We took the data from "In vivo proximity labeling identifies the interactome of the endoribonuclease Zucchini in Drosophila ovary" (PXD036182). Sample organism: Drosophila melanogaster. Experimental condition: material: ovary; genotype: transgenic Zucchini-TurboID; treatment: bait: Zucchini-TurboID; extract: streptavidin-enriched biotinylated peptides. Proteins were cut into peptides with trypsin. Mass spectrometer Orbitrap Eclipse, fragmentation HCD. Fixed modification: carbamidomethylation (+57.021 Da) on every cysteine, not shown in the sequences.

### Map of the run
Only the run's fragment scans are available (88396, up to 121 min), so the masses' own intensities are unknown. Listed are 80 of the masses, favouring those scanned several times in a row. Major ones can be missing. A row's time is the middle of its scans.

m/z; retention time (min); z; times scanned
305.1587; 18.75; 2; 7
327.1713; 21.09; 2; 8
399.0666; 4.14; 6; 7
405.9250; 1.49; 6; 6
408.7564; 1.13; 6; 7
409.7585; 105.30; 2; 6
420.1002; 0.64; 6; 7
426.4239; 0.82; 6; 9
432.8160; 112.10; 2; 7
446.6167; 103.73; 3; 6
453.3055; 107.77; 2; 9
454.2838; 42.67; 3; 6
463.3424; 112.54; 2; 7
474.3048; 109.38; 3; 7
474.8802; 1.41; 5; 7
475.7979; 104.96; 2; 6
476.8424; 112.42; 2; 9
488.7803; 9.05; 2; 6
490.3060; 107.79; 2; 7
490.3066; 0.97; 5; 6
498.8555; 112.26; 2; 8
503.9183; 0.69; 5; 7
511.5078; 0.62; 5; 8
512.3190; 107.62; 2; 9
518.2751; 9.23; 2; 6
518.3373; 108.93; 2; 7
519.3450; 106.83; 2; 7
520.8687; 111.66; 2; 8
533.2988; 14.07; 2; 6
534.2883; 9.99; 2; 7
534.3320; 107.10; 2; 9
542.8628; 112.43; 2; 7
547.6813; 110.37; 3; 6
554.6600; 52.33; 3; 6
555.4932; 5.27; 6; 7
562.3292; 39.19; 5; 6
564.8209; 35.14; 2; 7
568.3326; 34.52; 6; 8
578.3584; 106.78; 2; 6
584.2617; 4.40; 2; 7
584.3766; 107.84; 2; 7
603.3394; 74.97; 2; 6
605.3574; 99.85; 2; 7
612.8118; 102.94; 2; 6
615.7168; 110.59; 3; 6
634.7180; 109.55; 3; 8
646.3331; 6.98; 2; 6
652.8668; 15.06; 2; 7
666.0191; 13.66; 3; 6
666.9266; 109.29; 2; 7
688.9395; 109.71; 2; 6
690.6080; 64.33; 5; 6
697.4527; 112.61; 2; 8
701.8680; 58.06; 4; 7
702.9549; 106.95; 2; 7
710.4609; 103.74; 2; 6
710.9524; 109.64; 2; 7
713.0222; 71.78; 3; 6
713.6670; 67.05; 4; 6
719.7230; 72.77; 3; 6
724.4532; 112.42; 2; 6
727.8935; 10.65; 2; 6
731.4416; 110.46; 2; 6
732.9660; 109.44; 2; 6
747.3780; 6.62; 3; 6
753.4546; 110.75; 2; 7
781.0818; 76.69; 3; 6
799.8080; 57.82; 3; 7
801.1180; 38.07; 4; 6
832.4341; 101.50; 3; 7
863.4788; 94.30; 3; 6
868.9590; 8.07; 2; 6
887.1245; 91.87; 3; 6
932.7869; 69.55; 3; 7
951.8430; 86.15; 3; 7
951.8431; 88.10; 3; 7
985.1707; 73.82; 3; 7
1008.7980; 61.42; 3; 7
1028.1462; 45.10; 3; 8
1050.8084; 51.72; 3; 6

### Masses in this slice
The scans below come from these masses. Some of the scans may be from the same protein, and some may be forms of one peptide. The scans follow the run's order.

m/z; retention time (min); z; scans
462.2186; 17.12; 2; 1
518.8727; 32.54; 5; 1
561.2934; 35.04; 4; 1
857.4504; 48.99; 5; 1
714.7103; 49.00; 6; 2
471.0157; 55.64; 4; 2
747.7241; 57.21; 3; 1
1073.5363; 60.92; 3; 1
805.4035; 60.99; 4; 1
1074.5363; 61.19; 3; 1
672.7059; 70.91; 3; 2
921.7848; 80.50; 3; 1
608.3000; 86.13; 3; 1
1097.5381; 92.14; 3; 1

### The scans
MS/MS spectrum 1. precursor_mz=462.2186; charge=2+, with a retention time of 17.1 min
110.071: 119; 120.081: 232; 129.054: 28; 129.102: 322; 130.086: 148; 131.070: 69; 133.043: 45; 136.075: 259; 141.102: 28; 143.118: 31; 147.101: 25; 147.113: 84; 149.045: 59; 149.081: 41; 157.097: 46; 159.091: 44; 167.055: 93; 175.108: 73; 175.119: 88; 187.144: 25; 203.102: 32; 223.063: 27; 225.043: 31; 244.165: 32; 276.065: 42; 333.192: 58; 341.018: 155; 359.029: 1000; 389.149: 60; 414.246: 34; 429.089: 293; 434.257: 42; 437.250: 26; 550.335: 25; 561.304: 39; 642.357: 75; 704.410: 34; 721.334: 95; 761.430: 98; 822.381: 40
Assigned peaks:
mz,ion
129.102,y1-18
130.086,y1-17
133.043,imm. C(cam)
147.113,y1
159.091,imm. W
175.108,a2
203.102,b2
333.192,y2
561.304,y4
721.334,y5
822.381,y6
What it could be:
- TTCDLWK (confidence 90%)
Protein: AT01533p (Tmem214, Q9VKM7)

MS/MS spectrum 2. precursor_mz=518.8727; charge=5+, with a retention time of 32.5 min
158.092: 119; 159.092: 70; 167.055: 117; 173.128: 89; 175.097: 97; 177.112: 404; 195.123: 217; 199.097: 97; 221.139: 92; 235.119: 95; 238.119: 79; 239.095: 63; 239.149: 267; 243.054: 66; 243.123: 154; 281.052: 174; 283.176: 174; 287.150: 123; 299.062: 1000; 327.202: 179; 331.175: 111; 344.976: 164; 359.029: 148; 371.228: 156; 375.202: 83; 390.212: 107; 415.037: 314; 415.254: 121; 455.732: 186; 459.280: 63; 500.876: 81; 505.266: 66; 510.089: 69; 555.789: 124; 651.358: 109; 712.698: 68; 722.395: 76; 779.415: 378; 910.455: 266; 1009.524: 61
Assigned peaks:
mz,ion
158.092,a2
159.092,imm. W
390.212,y8^2
455.732,y9^2
505.266,y10^2
555.789,y11^2
651.358,y6
712.698,y19^3
722.395,y7
779.415,y8
910.455,y9
1009.524,y10
What it could be:
- NAGVLPHVQKSWYTVMGAGARGYK (confidence 90%)
Protein: AT01533p (Tmem214, Q9VKM7)

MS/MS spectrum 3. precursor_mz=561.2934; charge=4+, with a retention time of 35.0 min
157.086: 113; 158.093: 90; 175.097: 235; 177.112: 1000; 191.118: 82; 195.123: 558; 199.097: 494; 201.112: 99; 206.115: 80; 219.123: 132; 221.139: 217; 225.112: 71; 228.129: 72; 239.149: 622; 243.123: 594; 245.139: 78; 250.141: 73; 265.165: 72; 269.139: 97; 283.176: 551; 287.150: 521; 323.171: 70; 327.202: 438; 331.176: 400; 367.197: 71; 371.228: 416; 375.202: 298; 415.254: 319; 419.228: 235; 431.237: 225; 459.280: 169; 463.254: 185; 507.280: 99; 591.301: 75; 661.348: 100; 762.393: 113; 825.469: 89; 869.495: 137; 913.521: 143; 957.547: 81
Compared with scan 2, the neutral mass is about 348.18 Da lighter. Shifted by that mass, divided by the ion's charge: scan 2's y8 to 431.237 (y5 here), y10 to 661.348 (y7 here), y10^2 to 331.176 (y7^2 here).
Assigned peaks:
mz,ion
158.093,a2
331.176,y7^2
431.237,y5
661.348,y7
762.393,y8
What it could be:
- NAGVLPHVQKSWYTVMGAGAR (confidence 60%)
- another sequence or form (confidence 40%)
Protein: AT01533p (Tmem214, Q9VKM7), if the peptide is right

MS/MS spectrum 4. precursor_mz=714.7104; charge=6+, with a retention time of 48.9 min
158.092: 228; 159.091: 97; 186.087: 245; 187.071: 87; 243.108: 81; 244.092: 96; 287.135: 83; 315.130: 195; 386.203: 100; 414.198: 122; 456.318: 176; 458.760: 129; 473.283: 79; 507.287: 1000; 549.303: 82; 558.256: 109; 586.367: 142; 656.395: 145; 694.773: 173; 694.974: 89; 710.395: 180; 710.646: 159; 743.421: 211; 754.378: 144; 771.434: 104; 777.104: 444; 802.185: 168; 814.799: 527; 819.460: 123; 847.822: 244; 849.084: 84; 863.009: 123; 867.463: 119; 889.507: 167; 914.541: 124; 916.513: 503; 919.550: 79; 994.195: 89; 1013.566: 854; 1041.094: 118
Assigned peaks:
mz,ion
158.092,a2
159.091,imm. W
186.087,b2
243.108,b3
456.318,y4
507.287,y9^2
558.256,internal PPYAE
656.395,y6
819.460,y7
1013.566,y9
What it could be:
- NAGVLPHVQKSWYTVMGAGARGYKWAEVNVPPYAEPVIK (confidence 60%)
- another sequence or form (confidence 40%)
Protein: AT01533p (Tmem214, Q9VKM7), if the peptide is right
Looks chimeric with: AGGEVLTFDQLALRSPTGKNTLLLQGR, charge 4, m/z 714.65; its peaks: b4 315.130, b5 414.198, y4 473.283, y5 586.367, y8 914.541

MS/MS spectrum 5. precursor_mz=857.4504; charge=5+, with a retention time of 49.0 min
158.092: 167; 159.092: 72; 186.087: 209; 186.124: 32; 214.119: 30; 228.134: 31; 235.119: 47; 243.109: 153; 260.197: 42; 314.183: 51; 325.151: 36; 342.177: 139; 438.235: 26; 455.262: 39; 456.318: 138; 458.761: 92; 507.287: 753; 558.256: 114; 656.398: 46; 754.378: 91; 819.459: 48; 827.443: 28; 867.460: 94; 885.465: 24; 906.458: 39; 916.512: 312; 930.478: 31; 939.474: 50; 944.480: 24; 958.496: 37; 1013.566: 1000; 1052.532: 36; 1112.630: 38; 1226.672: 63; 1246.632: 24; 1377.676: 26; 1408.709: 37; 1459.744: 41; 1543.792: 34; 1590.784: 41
Assigned peaks:
mz,ion
158.092,a2
159.092,imm. W
186.087,b2
186.124,internal VN-28
214.119,internal VN
228.134,internal VQ
235.119,internal PH
243.109,b3
260.197,y2
314.183,a4
325.151,b4-17
342.177,b4
438.235,b5-17
455.262,b5
456.318,y4
507.287,y9^2
558.256,internal PPYAE
656.398,y6
819.459,y7
1013.566,y9
1112.630,y10
1226.672,y11
What it could be:
- NAGVLPHVQKSWYTVMGAGARGYKWAEVNVPPYAEPVIK (confidence 90%)
Protein: AT01533p (Tmem214, Q9VKM7)

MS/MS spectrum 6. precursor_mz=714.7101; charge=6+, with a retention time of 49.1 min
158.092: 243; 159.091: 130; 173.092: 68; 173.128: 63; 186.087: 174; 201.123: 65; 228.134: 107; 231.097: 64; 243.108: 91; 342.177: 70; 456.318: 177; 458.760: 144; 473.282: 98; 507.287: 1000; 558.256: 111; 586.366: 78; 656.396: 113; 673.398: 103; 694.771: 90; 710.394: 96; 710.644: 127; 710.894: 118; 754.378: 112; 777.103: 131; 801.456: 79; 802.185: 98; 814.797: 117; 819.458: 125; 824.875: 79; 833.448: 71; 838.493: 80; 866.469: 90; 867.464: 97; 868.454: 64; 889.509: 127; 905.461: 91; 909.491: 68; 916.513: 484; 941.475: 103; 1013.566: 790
The same neutral mass as scan 5, at another charge and at about the same time. Shared peaks include that scan's b2, b3, b4, y4, y6, y7, y9 and y9^2.
Assigned peaks:
mz,ion
158.092,a2
159.091,imm. W
173.128,internal TV-28
186.087,b2
201.123,internal TV
228.134,internal VQ
243.108,b3
342.177,b4
456.318,y4
507.287,y9^2
558.256,internal PPYAE
656.396,y6
801.456,y7-18
819.458,y7
868.454,y24^3
1013.566,y9
What it could be:
- NAGVLPHVQKSWYTVMGAGARGYKWAEVNVPPYAEPVIK (confidence 60%)
- another sequence or form (confidence 40%)
Protein: AT01533p (Tmem214, Q9VKM7), if the peptide is right

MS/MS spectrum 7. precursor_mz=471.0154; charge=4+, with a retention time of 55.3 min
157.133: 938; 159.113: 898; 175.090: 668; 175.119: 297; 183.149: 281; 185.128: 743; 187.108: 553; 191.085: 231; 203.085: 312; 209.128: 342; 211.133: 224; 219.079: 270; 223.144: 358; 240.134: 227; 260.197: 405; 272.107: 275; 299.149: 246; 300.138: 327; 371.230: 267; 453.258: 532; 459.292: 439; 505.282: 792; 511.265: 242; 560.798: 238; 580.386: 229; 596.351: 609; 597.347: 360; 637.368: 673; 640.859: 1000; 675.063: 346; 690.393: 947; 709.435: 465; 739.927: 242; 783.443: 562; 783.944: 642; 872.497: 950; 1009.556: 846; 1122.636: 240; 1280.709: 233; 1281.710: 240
Assigned peaks:
mz,ion
157.133,a2
159.113,internal SV-28
175.090,internal AM-28
185.128,b2
187.108,internal SV
191.085,internal MS-28
203.085,internal AM
219.079,internal MS
260.197,y2
371.230,y3-17
459.292,y4
505.282,b10^2
596.351,y5
597.347,y10^2
640.859,y11^2
690.393,y12^2
709.435,y6
739.927,y13^2
783.443,y14^2
783.944,y14^2 M+1
872.497,b9
1009.556,b10
1122.636,y9
1280.709,y11
1281.710,y11 M+1
What it could be:
- IAMSVVSALHYLHAQLK (confidence 99%)
Protein: mitogen-activated protein kinase kinase (lic, O62602)

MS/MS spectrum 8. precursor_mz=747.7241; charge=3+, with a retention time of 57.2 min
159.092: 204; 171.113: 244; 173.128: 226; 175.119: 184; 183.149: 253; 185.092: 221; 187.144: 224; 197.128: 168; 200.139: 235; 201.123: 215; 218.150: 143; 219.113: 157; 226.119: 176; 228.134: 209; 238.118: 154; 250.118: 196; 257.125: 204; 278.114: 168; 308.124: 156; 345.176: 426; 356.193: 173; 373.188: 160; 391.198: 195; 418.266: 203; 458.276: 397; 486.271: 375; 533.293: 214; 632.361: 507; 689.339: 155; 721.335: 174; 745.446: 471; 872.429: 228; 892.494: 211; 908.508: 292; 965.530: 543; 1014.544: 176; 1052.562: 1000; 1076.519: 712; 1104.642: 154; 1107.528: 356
Assigned peaks:
mz,ion
171.113,internal GI
200.139,y2-18
201.123,y2-17
218.150,y2
228.134,internal QV
257.125,b3
308.124,internal SGY
356.193,b4
418.266,y4
533.293,y5
632.361,y6
745.446,y7
872.429,b8
908.508,y8
965.530,y9
1052.562,y10
1076.519,b10
What it could be:
- AGQVKICDFGISGYLVDSIAK (confidence 99%)
Protein: mitogen-activated protein kinase kinase (lic, O62602)

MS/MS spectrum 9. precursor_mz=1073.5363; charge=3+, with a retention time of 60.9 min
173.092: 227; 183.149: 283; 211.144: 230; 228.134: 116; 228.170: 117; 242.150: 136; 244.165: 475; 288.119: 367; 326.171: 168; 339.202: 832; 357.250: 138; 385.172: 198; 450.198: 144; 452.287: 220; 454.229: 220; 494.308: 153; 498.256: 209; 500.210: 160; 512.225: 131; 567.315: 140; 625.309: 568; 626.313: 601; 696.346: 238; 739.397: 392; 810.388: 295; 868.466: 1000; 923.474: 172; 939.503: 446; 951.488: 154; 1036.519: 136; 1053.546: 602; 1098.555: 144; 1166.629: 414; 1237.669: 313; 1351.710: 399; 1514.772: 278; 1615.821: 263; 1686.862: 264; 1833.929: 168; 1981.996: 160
Assigned peaks:
mz,ion
173.092,b2
183.149,internal PL-28
211.144,internal PL
228.134,internal IN
242.150,internal LQ
244.165,y2
288.119,b3
326.171,internal DPL
339.202,internal PLQ
357.250,y3
385.172,b4
450.198,internal ATYN
452.287,internal PLQI
454.229,internal DPLQ
494.308,y4
498.256,b5
500.210,internal NQQE
512.225,internal PYNH
625.309,internal PYNHL
626.313,b6
739.397,b7
868.466,y7
939.503,y8
1036.519,y9-17
1053.546,y9
1166.629,y10
1237.669,y11
1351.710,y12
1514.772,y13
1615.821,y14
1686.862,y15
1833.929,y16
What it could be:
- TADPLQINQQEFFATYNALNAPYNHLPK (confidence 99%)
Protein: AT01533p (Tmem214, Q9VKM7)

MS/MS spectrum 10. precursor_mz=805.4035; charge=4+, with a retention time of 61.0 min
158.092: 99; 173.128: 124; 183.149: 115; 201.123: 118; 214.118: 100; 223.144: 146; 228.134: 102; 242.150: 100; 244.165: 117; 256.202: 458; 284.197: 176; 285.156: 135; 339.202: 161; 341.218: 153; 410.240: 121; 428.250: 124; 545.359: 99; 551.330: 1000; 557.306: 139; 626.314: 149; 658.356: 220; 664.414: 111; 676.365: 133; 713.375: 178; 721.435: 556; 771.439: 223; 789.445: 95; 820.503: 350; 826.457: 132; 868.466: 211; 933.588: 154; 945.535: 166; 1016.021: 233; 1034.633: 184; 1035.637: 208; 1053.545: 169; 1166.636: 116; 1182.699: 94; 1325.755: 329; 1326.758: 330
Same neutral mass as scan 9, at another charge and at about the same time. The peaks in common include scan 9's b6, y2, y7, y9 and y10.
Assigned peaks:
mz,ion
244.165,y2
626.314,b6
676.365,y12^2
868.466,y7
1053.545,y9
1166.636,y10
What it could be:
- TADPLQINQQEFFATYNALNAPYNHLPK (confidence 60%)
- another sequence or form (confidence 40%)
Protein: AT01533p (Tmem214, Q9VKM7), if the peptide is right

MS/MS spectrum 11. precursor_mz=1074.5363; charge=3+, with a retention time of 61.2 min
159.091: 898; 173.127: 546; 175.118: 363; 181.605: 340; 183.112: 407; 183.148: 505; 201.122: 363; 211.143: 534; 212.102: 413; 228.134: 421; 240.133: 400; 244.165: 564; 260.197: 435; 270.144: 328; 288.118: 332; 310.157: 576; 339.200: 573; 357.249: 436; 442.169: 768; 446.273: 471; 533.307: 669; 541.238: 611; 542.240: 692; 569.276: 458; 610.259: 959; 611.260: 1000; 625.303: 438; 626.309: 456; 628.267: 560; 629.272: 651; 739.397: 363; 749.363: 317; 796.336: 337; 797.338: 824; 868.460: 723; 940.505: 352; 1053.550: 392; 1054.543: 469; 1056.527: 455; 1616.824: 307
Assigned peaks:
mz,ion
244.165,y2
288.118,b3
357.249,y3
626.309,b6
739.397,b7
868.460,y7
1053.550,y9
What it could be:
- TADPLQINQQEFFATYNALNAPYNHLPK picked at isotope +3 (confidence 50%)
- TADPLQINQQEFFATYN(+0.98)ALNAPYNHLPK picked at isotope +2 (confidence 25%)
- TADPLQINQQEFFATYNALN(+0.98)APYNHLPK picked at isotope +2 (confidence 10%)
- another sequence or form (confidence 15%)
Protein: AT01533p (Tmem214, Q9VKM7)

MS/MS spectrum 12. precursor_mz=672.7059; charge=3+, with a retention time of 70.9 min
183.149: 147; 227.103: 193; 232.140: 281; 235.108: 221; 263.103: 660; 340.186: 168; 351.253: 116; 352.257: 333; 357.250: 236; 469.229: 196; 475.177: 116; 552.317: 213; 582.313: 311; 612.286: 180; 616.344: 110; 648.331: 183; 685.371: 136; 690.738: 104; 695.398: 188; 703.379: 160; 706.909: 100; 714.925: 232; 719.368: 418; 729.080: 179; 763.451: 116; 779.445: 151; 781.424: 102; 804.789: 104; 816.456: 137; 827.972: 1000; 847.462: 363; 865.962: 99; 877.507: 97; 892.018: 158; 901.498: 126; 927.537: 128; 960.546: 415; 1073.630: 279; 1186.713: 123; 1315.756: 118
Assigned peaks:
mz,ion
227.103,internal PE
232.140,y2
235.108,a2
263.103,b2
340.186,internal PEI
469.229,internal PEIE
552.317,y15^3
582.313,internal PEIEL
648.331,y6
695.398,internal PEIELI
714.925,y13^2
719.368,y7
779.445,y14^2
827.972,y15^2
847.462,y8
877.507,y16^2
960.546,y9
1073.630,y10
1186.713,y11
1315.756,y12
What it could be:
- FDVPEIELIIKASTIDGR (confidence 99%)
Protein: Chloride intracellular channel Clic (Clic, Q9VY78)

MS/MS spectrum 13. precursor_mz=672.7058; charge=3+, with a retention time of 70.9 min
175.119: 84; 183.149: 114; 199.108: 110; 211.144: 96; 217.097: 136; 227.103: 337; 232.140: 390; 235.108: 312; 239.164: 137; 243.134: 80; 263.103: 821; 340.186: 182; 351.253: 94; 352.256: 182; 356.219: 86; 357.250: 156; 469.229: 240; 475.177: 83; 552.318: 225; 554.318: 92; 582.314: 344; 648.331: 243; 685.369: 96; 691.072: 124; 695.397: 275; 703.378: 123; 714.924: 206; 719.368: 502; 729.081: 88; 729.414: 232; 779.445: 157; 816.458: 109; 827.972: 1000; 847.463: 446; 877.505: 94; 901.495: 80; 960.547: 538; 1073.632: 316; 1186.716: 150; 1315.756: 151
Same precursor as scan 12 and at about the same time. Recurring here: that scan's y10, y11, y12, y13^2, y14^2, y15^2, y15^3 and y16^2.
Assigned peaks:
mz,ion
175.119,y1
199.108,internal PE-28
227.103,internal PE
232.140,y2
235.108,a2
243.134,internal EI
263.103,b2
340.186,internal PEI
356.219,internal IEL
469.229,internal PEIE
552.318,y15^3
582.314,internal PEIEL
648.331,y6
695.397,internal PEIELI
714.924,y13^2
719.368,y7
779.445,y14^2
827.972,y15^2
847.463,y8
877.505,y16^2
960.547,y9
1073.632,y10
1186.716,y11
1315.756,y12
What it could be:
- FDVPEIELIIKASTIDGR (confidence 99%)
Protein: Chloride intracellular channel Clic (Clic, Q9VY78)

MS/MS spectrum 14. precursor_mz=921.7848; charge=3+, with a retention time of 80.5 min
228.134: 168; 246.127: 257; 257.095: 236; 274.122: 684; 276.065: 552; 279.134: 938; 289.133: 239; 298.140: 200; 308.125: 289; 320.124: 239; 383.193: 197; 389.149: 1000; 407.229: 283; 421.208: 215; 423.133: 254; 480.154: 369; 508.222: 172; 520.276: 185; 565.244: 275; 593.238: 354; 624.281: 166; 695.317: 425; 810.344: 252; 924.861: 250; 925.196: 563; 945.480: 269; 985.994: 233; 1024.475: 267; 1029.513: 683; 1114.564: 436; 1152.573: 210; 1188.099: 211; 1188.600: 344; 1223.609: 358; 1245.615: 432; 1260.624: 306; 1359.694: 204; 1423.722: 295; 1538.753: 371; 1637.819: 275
Assigned peaks:
mz,ion
246.127,a2
274.122,b2
276.065,internal CD
279.134,y2
289.133,internal CK
308.125,internal SGY
320.124,internal DFG
389.149,b3
407.229,y3
421.208,internal ISGY
423.133,internal CDF
480.154,internal CDFG
565.244,a5
593.238,b5
624.281,y5
695.317,y6
810.344,y7
985.994,y18^2
1024.475,y9
1029.513,y19^2
1114.564,y21^2
1152.573,y10
1188.099,y22^2
1188.600,y22^2 M+1
1223.609,y11
1245.615,y23^2
1423.722,y13
1538.753,y14
1637.819,y15
What it could be:
- ICDFGISGYLVDSIAKTIDAGCKPY (confidence 99%)
Protein: mitogen-activated protein kinase kinase (lic, O62602)

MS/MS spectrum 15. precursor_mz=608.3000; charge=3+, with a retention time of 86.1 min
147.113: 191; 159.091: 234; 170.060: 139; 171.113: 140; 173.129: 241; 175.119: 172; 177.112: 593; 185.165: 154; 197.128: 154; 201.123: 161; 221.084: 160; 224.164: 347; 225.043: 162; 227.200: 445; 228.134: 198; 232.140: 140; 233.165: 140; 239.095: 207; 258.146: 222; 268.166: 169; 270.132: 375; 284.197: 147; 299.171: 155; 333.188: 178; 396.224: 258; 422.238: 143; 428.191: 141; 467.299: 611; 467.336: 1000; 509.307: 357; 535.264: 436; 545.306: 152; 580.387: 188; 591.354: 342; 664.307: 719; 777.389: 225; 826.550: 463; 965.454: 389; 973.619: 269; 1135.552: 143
Assigned peaks:
mz,ion
159.091,imm. W
175.119,y1
228.134,internal GIG
232.140,y2
258.146,internal SLG
284.197,internal LGI
333.188,y3
535.264,y5
664.307,y6
777.389,y7
965.454,y9
1135.552,y11
What it could be:
- SDVWSLGIGMIEMATGR (confidence 99%)
Protein: mitogen-activated protein kinase kinase (lic, O62602)

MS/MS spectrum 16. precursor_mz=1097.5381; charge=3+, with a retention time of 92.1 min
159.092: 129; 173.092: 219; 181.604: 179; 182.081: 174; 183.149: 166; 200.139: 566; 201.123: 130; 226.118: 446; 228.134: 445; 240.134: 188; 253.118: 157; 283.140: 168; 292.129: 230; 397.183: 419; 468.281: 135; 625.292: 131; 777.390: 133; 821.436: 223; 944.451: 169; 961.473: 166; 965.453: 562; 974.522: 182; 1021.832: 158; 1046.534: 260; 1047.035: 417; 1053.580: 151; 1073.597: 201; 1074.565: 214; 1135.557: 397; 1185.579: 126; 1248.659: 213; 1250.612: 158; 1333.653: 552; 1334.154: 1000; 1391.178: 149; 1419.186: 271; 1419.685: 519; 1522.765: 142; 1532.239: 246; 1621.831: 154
Compared with scan 15, the neutral mass is about 1467.71 Da heavier. The peaks in common include that scan's y7, y9 and y11.
Assigned peaks:
mz,ion
159.092,imm. W
201.123,a2
228.134,internal GIG
283.140,internal PQG
397.183,internal PQGN
625.292,b6
777.390,y7
965.453,y9
1046.534,y19^2
1047.035,y19^2 M+1
1135.557,y11
1185.579,y21^2
1333.653,y24^2
1334.154,y24^2 M+1
1419.186,y26^2
1419.685,y26^2 M+1
What it could be:
- IDPQGNPAQYDIRSDVWSLGIGMIEMATGR (confidence 90%)
Protein: mitogen-activated protein kinase kinase (lic, O62602)

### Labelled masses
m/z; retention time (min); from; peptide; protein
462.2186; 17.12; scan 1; TTCDLWK; Tmem214
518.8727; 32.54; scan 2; NAGVLPHVQKSWYTVMGAGARGYK; Tmem214
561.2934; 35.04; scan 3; NAGVLPHVQKSWYTVMGAGAR (uncertain); Tmem214, if the peptide is right
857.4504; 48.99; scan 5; NAGVLPHVQKSWYTVMGAGARGYKWAEVNVPPYAEPVIK; Tmem214
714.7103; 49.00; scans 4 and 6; NAGVLPHVQKSWYTVMGAGARGYKWAEVNVPPYAEPVIK (uncertain); Tmem214, if the peptide is right
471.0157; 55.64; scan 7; IAMSVVSALHYLHAQLK; lic
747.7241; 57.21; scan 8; AGQVKICDFGISGYLVDSIAK; lic
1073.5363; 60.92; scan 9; TADPLQINQQEFFATYNALNAPYNHLPK; Tmem214
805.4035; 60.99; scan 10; TADPLQINQQEFFATYNALNAPYNHLPK (uncertain); Tmem214, if the peptide is right
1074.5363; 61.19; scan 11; TADPLQINQQEFFATYNALNAPYNHLPK picked at isotope +3 (uncertain); Tmem214
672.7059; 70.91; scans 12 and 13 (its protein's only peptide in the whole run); FDVPEIELIIKASTIDGR; Clic (rests on one peptide)
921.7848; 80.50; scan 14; ICDFGISGYLVDSIAKTIDAGCKPY; lic
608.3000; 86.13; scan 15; SDVWSLGIGMIEMATGR; lic
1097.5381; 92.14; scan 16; IDPQGNPAQYDIRSDVWSLGIGMIEMATGR; lic

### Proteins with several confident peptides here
- Scans 1, 2, 5, 9 and 11: 4 peptides of AT01533p (Tmem214, Q9VKM7). These scans cover residues 303-330 and 528-573 of its 677 residues. Scans 3, 4, 6 and 10 may belong here too.
- Scans 7, 8, 14, 15 and 16: 5 peptides of mitogen-activated protein kinase kinase (lic, O62602). These scans cover residues 151-167, 183-212 and 218-247 of its 334 residues.